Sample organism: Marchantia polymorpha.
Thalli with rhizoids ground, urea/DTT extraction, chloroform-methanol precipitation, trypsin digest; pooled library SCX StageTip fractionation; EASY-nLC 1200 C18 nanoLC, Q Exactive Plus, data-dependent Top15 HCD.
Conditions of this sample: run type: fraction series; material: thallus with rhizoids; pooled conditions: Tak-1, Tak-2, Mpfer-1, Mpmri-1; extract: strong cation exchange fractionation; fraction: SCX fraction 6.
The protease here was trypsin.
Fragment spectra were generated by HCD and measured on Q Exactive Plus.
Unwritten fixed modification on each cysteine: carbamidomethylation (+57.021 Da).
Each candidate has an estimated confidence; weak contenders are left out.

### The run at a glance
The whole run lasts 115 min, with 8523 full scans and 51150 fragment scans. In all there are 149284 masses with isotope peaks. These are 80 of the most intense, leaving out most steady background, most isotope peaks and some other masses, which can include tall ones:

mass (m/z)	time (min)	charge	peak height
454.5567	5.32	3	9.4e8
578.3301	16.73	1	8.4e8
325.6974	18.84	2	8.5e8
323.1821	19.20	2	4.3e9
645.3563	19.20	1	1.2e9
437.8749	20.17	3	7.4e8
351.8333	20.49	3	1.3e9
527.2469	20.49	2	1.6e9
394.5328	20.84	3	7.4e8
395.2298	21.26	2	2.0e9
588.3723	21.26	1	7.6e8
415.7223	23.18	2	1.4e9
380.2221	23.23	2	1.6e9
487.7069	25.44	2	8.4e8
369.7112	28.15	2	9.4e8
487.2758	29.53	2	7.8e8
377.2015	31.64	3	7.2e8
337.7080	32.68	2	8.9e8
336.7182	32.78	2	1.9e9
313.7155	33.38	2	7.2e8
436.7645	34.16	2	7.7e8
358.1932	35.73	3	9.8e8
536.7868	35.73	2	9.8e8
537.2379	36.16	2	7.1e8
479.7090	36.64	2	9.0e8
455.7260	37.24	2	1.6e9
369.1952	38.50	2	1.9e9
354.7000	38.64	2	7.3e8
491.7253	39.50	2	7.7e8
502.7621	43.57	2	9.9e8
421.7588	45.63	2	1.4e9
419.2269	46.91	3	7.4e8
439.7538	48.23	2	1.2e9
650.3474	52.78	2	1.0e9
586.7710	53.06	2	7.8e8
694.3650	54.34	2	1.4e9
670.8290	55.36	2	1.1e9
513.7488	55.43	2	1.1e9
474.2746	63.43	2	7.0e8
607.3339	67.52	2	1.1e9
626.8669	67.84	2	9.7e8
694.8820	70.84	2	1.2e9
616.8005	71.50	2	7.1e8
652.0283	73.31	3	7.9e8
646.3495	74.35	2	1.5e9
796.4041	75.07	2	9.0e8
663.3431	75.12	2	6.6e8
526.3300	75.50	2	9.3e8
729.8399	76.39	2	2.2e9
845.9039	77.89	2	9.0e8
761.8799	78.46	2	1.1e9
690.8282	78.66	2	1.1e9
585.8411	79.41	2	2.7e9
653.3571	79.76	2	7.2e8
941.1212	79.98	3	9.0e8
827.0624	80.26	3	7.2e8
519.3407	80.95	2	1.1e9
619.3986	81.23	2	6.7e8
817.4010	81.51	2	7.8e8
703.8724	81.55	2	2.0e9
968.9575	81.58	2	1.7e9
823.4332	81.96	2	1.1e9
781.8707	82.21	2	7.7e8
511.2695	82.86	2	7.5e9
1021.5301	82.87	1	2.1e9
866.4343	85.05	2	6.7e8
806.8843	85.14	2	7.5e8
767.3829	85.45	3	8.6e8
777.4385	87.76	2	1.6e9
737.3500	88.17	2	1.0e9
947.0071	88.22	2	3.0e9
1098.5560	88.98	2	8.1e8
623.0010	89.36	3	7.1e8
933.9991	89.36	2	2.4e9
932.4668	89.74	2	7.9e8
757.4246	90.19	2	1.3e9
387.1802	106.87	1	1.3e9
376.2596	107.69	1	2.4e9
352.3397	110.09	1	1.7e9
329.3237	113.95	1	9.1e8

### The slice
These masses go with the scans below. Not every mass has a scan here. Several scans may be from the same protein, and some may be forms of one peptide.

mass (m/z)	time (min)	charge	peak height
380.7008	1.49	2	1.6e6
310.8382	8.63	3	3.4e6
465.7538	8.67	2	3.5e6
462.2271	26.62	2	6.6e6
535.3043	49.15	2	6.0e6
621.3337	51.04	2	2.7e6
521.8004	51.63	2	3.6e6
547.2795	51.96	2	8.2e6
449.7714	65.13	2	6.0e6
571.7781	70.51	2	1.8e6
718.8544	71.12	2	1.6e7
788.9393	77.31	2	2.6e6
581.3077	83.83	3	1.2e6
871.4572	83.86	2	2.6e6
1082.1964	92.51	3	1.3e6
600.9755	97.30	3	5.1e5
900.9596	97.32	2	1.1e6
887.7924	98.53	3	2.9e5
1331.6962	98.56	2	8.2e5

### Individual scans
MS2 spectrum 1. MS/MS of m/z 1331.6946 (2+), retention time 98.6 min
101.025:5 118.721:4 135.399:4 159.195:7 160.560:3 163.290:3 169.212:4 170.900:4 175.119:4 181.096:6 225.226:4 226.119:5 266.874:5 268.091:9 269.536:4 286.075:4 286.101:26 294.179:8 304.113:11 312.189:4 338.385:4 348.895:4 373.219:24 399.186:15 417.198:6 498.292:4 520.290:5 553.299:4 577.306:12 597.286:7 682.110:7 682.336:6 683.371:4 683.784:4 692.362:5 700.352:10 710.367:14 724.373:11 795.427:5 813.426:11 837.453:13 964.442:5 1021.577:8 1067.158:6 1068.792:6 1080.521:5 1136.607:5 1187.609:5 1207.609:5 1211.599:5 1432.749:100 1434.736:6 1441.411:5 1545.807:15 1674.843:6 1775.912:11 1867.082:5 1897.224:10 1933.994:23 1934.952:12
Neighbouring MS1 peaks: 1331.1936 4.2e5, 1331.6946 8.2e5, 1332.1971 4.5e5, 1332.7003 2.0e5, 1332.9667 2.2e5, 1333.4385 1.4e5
Top candidate: DTSIPTISATELPQADAILFGFPTR at M+1
Match probability: 99%
Fragment annotation: y1 = 175.119; y3 = 373.219; y4 = 520.290; y5 = 577.306; y6 = 724.373; y7 = 837.453; y9 = 1021.577; y10 = 1136.607; y13 = 1432.749; y16 = 1775.912; y18 = 1933.994; b3 = 304.113; b4 = 417.198; b3-H2O = 286.101; b4-H2O = 399.186; b6-H2O = 597.286; b7-H2O = 710.367; b12-H2O = 1211.599; internal PQ = 226.119; internal IPT-H2O = 294.179; internal IPT = 312.189

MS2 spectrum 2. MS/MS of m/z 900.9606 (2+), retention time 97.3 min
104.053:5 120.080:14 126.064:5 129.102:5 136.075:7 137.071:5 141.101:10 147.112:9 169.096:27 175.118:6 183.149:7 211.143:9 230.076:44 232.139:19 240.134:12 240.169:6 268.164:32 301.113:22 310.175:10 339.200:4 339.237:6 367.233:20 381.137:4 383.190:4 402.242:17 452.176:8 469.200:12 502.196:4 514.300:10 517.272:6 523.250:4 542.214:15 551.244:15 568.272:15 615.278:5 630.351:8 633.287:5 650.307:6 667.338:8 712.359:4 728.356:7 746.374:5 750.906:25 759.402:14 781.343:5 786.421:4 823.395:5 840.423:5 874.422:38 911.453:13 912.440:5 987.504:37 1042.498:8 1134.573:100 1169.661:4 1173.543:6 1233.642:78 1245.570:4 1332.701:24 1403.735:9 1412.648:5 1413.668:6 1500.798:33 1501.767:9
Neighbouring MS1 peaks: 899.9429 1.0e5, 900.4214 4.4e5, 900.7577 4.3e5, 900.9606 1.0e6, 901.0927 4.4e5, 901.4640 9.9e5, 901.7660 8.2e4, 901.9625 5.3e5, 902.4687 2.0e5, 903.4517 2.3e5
Top candidate: DNAPAVVFIDELDAVGR
Match probability: 99%
Fragment annotation: y1 = 175.118; y2 = 232.139; y4 = 402.242; y5 = 517.272; y6 = 630.351; y7 = 759.402; y8 = 874.422; y9 = 987.504; y10 = 1134.573; y11 = 1233.642; y12 = 1332.701; y13 = 1403.735; y14 = 1500.798; y14++ = 750.906; y15++ = 786.421; b2 = 230.076; b3 = 301.113; b5 = 469.200; b6 = 568.272; b7 = 667.338; b4-NH3 = 381.137; b5-NH3 = 452.176; b6-NH3 = 551.244; b7-NH3 = 650.307; internal AP-CO = 141.101; internal AP = 169.096; internal APA = 240.134; internal PAV = 268.164; internal APAV = 339.200; internal PAVV = 367.233; internal PAVVF = 514.300; immonium F = 120.080
Probable second peptide in the scan: EGTTMLLPSNAGDPAAMMAQAMSIYK [z=3] - y1 = 147.112; y2 = 310.175; b6 = 633.287; b7 = 746.374; y7 = 840.423; y9 = 1042.498; y10 = 1173.543

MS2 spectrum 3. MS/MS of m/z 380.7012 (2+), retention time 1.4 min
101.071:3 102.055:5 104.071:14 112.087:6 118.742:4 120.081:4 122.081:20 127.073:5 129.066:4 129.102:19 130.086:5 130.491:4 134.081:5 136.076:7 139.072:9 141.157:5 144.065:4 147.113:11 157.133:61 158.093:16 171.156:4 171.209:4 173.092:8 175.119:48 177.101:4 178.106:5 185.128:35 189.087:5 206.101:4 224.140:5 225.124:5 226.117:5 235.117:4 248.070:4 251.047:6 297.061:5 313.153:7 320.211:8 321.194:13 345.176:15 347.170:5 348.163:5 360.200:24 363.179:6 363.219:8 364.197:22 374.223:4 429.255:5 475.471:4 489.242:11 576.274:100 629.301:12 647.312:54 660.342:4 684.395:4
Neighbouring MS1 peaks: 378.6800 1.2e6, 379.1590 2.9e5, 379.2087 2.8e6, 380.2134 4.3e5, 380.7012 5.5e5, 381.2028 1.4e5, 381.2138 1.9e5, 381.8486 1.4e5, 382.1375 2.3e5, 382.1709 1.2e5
Top candidate: LASEGQR
Match probability: 85%
Fragment annotation: y1 = 175.119; y3 = 360.200; y4 = 489.242; y5 = 576.274; y6 = 647.312; b2 = 185.128; y1-NH3 = 158.093; y6-H2O = 629.301; a2 = 157.133; immonium Q = 101.071; immonium E = 102.055; immonium R-NH3 = 112.087

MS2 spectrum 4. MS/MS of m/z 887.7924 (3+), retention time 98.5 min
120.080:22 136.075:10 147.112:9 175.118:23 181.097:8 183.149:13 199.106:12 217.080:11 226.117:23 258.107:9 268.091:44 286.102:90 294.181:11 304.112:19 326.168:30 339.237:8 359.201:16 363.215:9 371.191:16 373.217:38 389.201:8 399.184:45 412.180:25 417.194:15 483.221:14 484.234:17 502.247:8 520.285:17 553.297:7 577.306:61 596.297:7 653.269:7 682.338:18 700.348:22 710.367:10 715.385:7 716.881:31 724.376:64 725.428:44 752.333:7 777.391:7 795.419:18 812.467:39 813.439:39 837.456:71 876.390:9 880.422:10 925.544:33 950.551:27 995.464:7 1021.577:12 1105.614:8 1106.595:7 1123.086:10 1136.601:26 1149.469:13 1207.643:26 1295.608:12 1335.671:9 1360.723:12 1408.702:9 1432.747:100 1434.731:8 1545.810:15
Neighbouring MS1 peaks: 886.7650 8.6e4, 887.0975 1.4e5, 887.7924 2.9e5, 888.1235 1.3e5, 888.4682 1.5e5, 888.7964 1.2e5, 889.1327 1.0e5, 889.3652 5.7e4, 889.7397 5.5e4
Top candidate: DTSIPTISATELPQADAILFGFPTR
Match probability: 90%
Fragment annotation: y1 = 175.118; y3 = 373.217; y4 = 520.285; y5 = 577.306; y6 = 724.376; y7 = 837.456; y9 = 1021.577; y10 = 1136.601; y11 = 1207.643; y13 = 1432.747; y13++ = 716.881; y21++ = 1123.086; b2 = 217.080; b3 = 304.112; b4 = 417.194; b3-H2O = 286.102; b4-H2O = 399.184; b7-H2O = 710.367; a4 = 389.201; internal PT-H2O = 181.097; internal PT = 199.106; internal PQ = 226.117; internal ADA = 258.107; internal ADAI = 371.191; internal PQAD = 412.180; internal PQADA = 483.221; internal PQADAI = 596.297; immonium F = 120.080

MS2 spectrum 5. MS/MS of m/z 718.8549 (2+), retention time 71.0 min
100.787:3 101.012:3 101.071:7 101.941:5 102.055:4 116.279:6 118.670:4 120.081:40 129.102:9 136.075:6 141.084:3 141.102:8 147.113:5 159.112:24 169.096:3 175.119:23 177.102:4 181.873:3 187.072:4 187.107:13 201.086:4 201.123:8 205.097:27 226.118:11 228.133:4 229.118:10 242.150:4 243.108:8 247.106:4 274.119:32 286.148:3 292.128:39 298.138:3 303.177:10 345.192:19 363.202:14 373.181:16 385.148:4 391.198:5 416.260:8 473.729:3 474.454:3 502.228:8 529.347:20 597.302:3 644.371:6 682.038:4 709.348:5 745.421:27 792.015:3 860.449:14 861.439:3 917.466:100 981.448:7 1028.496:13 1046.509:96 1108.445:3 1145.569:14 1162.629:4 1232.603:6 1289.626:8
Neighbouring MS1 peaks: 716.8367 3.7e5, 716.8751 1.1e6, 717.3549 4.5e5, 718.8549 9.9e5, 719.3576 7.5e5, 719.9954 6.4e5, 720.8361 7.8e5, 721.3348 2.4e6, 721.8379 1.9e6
Top candidate: FGSVEGDTDLLQR
Match probability: 99%
Fragment annotation: y1 = 175.119; y2 = 303.177; y3 = 416.260; y4 = 529.347; y5 = 644.371; y6 = 745.421; y7 = 860.449; y8 = 917.466; y9 = 1046.509; y10 = 1145.569; y11 = 1232.603; y12 = 1289.626; b2 = 205.097; b3 = 292.128; b4 = 391.198; y2-NH3 = 286.148; y9-H2O = 1028.496; b3-H2O = 274.119; b4-H2O = 373.181; b5-H2O = 502.228; a2 = 177.102; a4 = 363.202; internal SV-CO = 159.112; internal SV-H2O = 169.096; internal EG = 187.072; internal SV = 187.107; internal VE-CO = 201.123; internal VE = 229.118; internal LQ = 242.150; immonium Q = 101.071; immonium E = 102.055; immonium F = 120.081

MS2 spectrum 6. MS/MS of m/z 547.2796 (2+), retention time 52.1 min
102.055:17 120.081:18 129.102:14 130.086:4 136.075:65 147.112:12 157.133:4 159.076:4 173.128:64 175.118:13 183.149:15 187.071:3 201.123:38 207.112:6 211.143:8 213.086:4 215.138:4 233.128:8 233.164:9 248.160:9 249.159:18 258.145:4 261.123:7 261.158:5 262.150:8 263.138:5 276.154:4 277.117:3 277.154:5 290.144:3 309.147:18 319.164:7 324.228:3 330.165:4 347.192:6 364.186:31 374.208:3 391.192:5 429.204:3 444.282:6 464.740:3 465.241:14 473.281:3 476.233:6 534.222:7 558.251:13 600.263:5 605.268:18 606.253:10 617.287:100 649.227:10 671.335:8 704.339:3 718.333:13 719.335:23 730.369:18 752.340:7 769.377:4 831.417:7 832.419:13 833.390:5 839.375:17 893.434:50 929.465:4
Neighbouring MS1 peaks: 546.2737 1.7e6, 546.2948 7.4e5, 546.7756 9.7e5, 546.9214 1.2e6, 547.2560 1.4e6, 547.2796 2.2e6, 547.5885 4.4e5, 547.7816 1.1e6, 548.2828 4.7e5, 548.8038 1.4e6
Top candidate: SIYIPEESR
Match probability: 99%
Fragment annotation: y1 = 175.118; y2 = 262.150; y3 = 391.192; y5 = 617.287; y5++ = 309.147; y6 = 730.369; y7 = 893.434; b2 = 201.123; b3 = 364.186; y5-NH3 = 600.263; a2 = 173.128; internal IP-CO = 183.149; internal IP = 211.143; internal IY-CO = 249.159; internal IY = 277.154; internal YIP = 374.208; immonium E = 102.055; immonium Y = 136.075
Probable second peptide in the scan: NKDAELESFEEAEK [z=3] - y1 = 147.112; y2 = 276.154; y3 = 347.192; y4 = 476.233; b5 = 558.251; b6 = 671.335; y6 = 752.340; y7 = 839.375

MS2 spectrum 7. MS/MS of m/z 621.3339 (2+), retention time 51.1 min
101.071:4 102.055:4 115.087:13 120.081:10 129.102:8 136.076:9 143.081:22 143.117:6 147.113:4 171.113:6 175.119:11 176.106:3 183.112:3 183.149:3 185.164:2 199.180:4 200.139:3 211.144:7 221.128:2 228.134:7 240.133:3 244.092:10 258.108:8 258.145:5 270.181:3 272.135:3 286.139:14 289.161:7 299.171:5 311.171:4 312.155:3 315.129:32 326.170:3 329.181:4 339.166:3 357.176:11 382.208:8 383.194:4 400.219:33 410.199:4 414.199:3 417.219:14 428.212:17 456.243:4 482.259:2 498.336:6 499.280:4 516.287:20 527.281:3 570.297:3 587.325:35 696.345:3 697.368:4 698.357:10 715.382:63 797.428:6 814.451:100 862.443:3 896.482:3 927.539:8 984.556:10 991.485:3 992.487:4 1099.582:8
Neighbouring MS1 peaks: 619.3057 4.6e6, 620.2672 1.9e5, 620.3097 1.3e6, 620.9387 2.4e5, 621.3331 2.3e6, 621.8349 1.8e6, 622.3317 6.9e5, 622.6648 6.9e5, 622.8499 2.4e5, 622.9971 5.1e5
Top candidate: AADGIVQAVQNR
Match probability: 99%
Fragment annotation: y1 = 175.119; y2 = 289.161; y3 = 417.219; y4 = 516.287; y5 = 587.325; y6 = 715.382; y7 = 814.451; y8 = 927.539; y9 = 984.556; y10 = 1099.582; b2 = 143.081; b3 = 258.108; b4 = 315.129; b5 = 428.212; b6 = 527.281; y2-NH3 = 272.135; y5-NH3 = 570.297; y6-NH3 = 698.357; y7-NH3 = 797.428; b5-H2O = 410.199; a2 = 115.087; a5 = 400.219; internal GI-CO = 143.117; internal GI = 171.113; internal VQ-CO = 200.139; internal VQ = 228.134; internal ADG = 244.092; internal GIV = 270.181; internal DGI = 286.139; internal VQA = 299.171; internal ADGI = 357.176; immonium Q = 101.071

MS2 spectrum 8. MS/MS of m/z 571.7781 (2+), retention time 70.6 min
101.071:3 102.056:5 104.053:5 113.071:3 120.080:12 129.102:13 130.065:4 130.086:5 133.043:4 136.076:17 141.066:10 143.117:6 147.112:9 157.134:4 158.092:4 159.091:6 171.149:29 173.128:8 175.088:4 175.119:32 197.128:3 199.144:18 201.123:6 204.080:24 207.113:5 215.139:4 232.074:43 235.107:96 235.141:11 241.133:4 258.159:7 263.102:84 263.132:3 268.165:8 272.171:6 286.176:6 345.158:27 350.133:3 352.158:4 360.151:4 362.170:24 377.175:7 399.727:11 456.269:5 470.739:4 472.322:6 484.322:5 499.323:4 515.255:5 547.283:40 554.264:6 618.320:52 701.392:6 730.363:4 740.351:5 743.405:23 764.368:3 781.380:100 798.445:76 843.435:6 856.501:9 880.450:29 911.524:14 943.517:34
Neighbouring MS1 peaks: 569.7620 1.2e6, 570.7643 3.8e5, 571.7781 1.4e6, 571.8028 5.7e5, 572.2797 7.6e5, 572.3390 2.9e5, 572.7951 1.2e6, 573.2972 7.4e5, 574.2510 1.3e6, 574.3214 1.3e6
Top candidate: DFVYAGLSDR
Match probability: 99%
Fragment annotation: y1 = 175.119; y3 = 377.175; y5 = 547.283; y6 = 618.320; y7 = 781.380; y8 = 880.450; b2 = 263.102; b3 = 362.170; y1-NH3 = 158.092; y3-NH3 = 360.151; a2 = 235.107; internal LS-CO = 173.128; internal LS = 201.123; immonium F = 120.080; immonium Y = 136.076

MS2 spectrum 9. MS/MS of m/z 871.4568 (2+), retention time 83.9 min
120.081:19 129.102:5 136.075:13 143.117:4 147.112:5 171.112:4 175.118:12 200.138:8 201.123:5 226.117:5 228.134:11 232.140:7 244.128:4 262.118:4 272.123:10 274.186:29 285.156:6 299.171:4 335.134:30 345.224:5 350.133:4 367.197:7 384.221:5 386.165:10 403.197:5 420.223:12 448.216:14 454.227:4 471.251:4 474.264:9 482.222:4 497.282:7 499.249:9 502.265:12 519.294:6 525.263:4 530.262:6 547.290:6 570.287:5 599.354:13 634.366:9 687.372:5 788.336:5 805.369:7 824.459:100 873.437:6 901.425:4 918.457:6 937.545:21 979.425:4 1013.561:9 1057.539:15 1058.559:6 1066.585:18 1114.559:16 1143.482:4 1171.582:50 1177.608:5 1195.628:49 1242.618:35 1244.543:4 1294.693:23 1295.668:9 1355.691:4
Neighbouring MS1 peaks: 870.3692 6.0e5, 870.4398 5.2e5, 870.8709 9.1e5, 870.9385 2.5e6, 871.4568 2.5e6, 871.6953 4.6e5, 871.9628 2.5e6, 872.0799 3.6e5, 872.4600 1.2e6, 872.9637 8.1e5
Top candidate: YGNLVEEIPQPIDVR
Match probability: 99%
Fragment annotation: y1 = 175.118; y2 = 274.186; y5 = 599.354; y7 = 824.459; y8 = 937.545; y9 = 1066.585; y10 = 1195.628; y11 = 1294.693; b3 = 335.134; b4 = 448.216; b5 = 547.290; b7 = 805.369; b8 = 918.457; y10-H2O = 1177.608; b5-NH3 = 530.262; b7-NH3 = 788.336; b8-NH3 = 901.425; a4 = 420.223; a5 = 519.294; internal NL-CO = 200.138; internal PQ = 226.117; internal NL = 228.134; internal GNL = 285.156; internal GNLV = 384.221; internal QPID = 454.227; immonium Y = 136.075

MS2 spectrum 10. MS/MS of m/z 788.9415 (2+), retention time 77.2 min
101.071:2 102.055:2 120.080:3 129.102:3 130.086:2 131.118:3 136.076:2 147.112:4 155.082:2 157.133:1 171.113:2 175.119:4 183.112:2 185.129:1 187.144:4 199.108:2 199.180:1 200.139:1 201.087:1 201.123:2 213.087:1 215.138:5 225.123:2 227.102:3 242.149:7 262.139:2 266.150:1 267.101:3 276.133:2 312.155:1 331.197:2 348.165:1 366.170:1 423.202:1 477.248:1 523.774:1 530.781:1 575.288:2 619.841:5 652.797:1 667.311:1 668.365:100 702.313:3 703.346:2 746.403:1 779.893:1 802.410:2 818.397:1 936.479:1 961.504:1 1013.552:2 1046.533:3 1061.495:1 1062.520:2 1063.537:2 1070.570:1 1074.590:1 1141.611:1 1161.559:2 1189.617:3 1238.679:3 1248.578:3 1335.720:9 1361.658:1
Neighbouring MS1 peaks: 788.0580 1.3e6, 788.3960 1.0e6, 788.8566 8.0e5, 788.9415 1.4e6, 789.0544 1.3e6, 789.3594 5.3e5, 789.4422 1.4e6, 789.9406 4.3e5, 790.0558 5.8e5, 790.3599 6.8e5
Top candidate: LQPPAGPGLSGNLLDK
Match probability: 99%
Fragment annotation: y1 = 147.112; y2 = 262.139; y7 = 746.403; y10 = 1013.552; y11 = 1070.570; y12 = 1141.611; y13 = 1238.679; y13++ = 619.841; y14 = 1335.720; y14++ = 668.365; b2 = 242.149; y1-H2O = 129.102; y1-NH3 = 130.086; b2-NH3 = 225.123; internal GP = 155.082; internal GL = 171.113; internal LS-H2O = 183.112; internal LS = 201.123; internal PPA = 266.150; immonium Q = 101.071

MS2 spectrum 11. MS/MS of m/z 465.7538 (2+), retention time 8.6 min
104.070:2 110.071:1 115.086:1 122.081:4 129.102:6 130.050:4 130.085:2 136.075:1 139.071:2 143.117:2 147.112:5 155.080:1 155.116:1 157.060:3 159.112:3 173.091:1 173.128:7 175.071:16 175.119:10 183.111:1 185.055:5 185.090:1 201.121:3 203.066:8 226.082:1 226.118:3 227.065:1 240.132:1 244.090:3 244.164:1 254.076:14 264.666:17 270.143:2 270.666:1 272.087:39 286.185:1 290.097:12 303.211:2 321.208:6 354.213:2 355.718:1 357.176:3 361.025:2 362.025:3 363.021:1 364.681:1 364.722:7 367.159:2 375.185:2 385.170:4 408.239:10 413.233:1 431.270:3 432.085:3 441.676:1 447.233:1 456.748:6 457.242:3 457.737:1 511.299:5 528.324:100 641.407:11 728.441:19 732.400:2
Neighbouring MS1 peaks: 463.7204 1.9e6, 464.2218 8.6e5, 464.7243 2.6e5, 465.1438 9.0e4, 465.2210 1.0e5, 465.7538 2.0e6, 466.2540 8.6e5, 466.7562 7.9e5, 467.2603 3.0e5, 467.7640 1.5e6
Top candidate: DSSLPQKR
Match probability: 99%
Fragment annotation: y1 = 175.119; y2 = 303.211; y3 = 431.270; y4 = 528.324; y4++ = 264.666; y5 = 641.407; y5++ = 321.208; y6 = 728.441; y6++ = 364.722; y7++ = 408.239; b2 = 203.066; b3 = 290.097; y2-NH3 = 286.185; y4-NH3 = 511.299; y6-H2O++ = 355.718; b2-H2O = 185.055; b3-H2O = 272.087; b4-H2O = 385.170; a2 = 175.071; parent-H2O++ = 456.748; parent-NH3++ = 457.242; internal SL-CO = 173.128; internal SL-H2O = 183.111; internal SL = 201.121; internal PQ = 226.118; internal PQK = 354.213

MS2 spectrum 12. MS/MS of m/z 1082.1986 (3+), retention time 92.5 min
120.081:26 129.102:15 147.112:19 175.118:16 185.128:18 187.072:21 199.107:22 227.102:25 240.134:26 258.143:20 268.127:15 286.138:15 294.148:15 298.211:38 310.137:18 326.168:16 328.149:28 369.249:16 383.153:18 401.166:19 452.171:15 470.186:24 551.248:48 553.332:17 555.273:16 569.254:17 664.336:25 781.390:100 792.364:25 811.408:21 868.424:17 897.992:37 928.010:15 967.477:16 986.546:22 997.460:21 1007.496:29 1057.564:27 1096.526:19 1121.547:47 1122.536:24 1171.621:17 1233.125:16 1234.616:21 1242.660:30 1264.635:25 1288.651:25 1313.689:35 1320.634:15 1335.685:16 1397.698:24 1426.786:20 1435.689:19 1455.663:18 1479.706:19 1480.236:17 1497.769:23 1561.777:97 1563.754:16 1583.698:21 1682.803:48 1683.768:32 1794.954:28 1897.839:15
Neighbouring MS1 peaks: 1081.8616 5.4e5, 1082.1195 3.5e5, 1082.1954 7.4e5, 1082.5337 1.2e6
Top candidate: EGVDSVEGVEGHIFQVPETLNTEILEQM[+15.9949]K at M+1
Match probability: 99%
Fragment annotation: y1 = 147.112; y2 = 294.148; y4 = 551.248; y5 = 664.336; y8 = 1007.496; y9 = 1121.547; y10 = 1234.616; y11 = 1335.685; y13 = 1561.777; y13++ = 781.390; y22++ = 1264.635; y26++ = 1479.706; b2 = 187.072; b3 = 286.138; b4 = 401.166; b14 = 1455.663; b15++ = 792.364; b16 = 1682.803; y1-H2O = 129.102; y13-CH4SO = 1497.769; y23-NH3++ = 1320.634; b3-H2O = 268.127; b4-H2O = 383.153; b5-H2O = 470.186; b6-H2O = 569.254; a3 = 258.143; internal PE-CO = 199.107; internal PE = 227.102; internal PET-H2O = 310.137; internal VPE = 326.168; internal PET = 328.149; internal PETLN = 555.273; immonium F = 120.081

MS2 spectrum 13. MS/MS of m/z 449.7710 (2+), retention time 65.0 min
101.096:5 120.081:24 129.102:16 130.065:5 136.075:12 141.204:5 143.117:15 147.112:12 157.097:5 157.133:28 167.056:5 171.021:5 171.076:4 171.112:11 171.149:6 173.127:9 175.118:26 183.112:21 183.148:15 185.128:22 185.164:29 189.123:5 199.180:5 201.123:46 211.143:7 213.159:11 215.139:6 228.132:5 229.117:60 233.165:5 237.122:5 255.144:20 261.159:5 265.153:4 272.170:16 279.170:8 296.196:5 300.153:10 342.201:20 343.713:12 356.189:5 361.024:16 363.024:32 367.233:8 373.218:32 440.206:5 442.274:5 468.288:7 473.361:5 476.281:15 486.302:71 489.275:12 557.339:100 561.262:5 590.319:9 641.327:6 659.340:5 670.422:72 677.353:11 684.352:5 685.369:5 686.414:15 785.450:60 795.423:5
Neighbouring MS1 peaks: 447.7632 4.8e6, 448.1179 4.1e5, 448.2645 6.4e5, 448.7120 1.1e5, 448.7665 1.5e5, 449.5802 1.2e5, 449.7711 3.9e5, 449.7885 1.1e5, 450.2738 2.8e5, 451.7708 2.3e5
Top candidate: LDLAITPR
Match probability: 99%
Fragment annotation: y1 = 175.118; y2 = 272.170; y3 = 373.218; y4 = 486.302; y5 = 557.339; y5++ = 279.170; y6 = 670.422; y7 = 785.450; b2 = 229.117; b3 = 342.201; y2-NH3 = 255.144; y3-NH3 = 356.189; y4-H2O = 468.288; a2 = 201.123; internal LA-CO = 157.133; internal LA = 185.128; internal IT = 215.139; internal DLA = 300.153

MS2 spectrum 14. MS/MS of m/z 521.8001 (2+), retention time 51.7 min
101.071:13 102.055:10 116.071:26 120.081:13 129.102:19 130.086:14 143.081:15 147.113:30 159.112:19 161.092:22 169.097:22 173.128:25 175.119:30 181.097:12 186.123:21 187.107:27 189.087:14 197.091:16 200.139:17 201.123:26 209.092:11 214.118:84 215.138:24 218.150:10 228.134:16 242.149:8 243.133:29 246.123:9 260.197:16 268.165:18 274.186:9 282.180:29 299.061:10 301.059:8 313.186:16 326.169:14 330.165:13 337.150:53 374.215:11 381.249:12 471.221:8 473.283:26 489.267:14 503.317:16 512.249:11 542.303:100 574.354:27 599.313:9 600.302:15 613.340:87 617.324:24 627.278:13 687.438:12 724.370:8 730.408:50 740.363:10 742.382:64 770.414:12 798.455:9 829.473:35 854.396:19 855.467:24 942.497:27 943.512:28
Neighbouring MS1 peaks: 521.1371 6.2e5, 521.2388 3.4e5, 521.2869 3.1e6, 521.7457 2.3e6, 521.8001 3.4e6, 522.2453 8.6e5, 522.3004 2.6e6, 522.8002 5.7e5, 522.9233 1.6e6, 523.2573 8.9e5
Top candidate: VNVLQNDLK
Match probability: 99%
Fragment annotation: y1 = 147.113; y2 = 260.197; y4 = 489.267; y5 = 617.324; y6 = 730.408; y7 = 829.473; y8 = 943.512; b2 = 214.118; b3 = 313.186; y1-H2O = 129.102; y1-NH3 = 130.086; y5-H2O = 599.313; y5-NH3 = 600.302; b2-NH3 = 197.091; a2 = 186.123; internal LQND = 471.221; immonium Q = 101.071

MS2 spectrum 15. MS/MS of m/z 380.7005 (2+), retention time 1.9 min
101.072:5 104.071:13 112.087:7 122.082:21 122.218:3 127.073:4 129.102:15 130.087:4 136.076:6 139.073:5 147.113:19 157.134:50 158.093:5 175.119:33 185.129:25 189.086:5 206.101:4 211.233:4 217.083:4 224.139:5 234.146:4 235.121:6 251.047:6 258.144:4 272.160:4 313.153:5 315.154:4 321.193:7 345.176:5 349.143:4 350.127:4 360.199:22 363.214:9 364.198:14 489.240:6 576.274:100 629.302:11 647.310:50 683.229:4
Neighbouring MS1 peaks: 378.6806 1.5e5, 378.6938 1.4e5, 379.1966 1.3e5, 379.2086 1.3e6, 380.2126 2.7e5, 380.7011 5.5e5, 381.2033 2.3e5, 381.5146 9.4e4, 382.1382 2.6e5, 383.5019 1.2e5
The same precursor as scan 3. The peaks in common include scan 3's b2, y1, y3, y4, y5 and y6.
Top candidate: LASEGQR
Match probability: 90%
Fragment annotation: y1 = 175.119; y3 = 360.199; y4 = 489.240; y5 = 576.274; y6 = 647.310; b2 = 185.129; b3 = 272.160; y1-NH3 = 158.093; y6-H2O = 629.302; y6-H2O++ = 315.154; a2 = 157.134; internal SE-CO = 189.086; internal SE = 217.083; immonium Q = 101.072; immonium R-NH3 = 112.087

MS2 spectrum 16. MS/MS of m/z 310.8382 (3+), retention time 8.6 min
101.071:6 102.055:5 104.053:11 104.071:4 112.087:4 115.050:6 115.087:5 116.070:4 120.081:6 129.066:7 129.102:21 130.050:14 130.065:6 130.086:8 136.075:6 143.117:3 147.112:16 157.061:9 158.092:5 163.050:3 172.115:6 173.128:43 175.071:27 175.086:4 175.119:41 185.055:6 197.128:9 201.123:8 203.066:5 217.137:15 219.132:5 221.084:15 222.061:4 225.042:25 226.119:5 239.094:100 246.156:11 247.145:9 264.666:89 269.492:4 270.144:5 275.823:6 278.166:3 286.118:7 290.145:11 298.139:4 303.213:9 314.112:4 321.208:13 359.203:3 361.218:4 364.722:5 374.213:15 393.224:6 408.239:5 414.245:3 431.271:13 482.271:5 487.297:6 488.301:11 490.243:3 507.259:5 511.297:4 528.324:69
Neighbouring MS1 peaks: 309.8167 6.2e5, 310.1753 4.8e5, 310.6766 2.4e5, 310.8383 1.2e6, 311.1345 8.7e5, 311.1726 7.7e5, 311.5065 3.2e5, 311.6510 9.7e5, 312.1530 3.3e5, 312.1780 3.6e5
Same neutral mass as scan 11, in a different charge state and at about the same time. Shared peaks include scan 11's y1, y2, y3, y4, y4++, y5++, y6++ and y7++.
Top candidate: DSSLPQKR
Match probability: 99%
Fragment annotation: y1 = 175.119; y2 = 303.213; y3 = 431.271; y4 = 528.324; y4++ = 264.666; y5++ = 321.208; y6++ = 364.722; y7++ = 408.239; b2 = 203.066; y1-NH3 = 158.092; y3-NH3 = 414.245; y4-NH3 = 511.297; b2-H2O = 185.055; a2 = 175.071; immonium Q = 101.071; immonium R-NH3 = 112.087

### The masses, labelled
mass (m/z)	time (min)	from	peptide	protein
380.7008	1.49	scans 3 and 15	LASEGQR	Nas2 N-terminal domain-containing protein (A0A176WMG6)
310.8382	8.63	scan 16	DSSLPQKR	Nas2 N-terminal domain-containing protein (A0A176WMG6)
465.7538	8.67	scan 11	DSSLPQKR	Nas2 N-terminal domain-containing protein (A0A176WMG6)
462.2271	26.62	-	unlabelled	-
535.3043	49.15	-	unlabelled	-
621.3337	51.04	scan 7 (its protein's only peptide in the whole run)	AADGIVQAVQNR	Uncharacterized protein (A0A176VX23) (rests on one peptide)
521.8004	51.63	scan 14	VNVLQNDLK	Nas2 N-terminal domain-containing protein (A0A176WMG6)
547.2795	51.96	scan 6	SIYIPEESR	Molybdate-anion transporter (A0A176WLR1)
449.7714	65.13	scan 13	LDLAITPR	Nas2 N-terminal domain-containing protein (A0A176WMG6)
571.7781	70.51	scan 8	DFVYAGLSDR	AAA+ ATPase domain-containing protein (A0A176WL01)
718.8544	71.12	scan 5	FGSVEGDTDLLQR	Nas2 N-terminal domain-containing protein (A0A176WMG6)
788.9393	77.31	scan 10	LQPPAGPGLSGNLLDK	Nas2 N-terminal domain-containing protein (A0A176WMG6)
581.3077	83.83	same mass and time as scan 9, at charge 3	YGNLVEEIPQPIDVR	AAA+ ATPase domain-containing protein (A0A176WL01)
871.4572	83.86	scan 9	YGNLVEEIPQPIDVR	AAA+ ATPase domain-containing protein (A0A176WL01)
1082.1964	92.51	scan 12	EGVDSVEGVEGHIFQVPETLNTEILEQM[+15.9949]K at M+1	NAD(P)H dehydrogenase (quinone) (A0A176WKF2)
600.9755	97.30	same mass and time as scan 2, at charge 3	DNAPAVVFIDELDAVGR	AAA+ ATPase domain-containing protein (A0A176WL01)
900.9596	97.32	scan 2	DNAPAVVFIDELDAVGR	AAA+ ATPase domain-containing protein (A0A176WL01)
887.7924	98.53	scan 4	DTSIPTISATELPQADAILFGFPTR	NAD(P)H dehydrogenase (quinone) (A0A176WKF2)
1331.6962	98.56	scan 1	DTSIPTISATELPQADAILFGFPTR at M+1	NAD(P)H dehydrogenase (quinone) (A0A176WKF2)

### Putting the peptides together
- Scans 1, 4 and 12: 2 peptides of NAD(P)H dehydrogenase (quinone) (AXG93_1913s1930, A0A176WKF2). These scans cover residues 94-122 and 127-151 of its 273 residues.
- Scans 2, 8 and 9: 3 peptides of AAA+ ATPase domain-containing protein (AXG93_3559s1040, A0A176WL01). These scans cover residues 612-628, 875-884 and 954-968 of its 988 residues.
- Scans 3, 5, 10, 11, 13, 14, 15 and 16: 6 peptides of Nas2 N-terminal domain-containing protein (AXG93_4280s1130, A0A176WMG6). These scans cover residues 31-46, 66-74, 95-102, 175-194 and 211-218 of its 244 residues.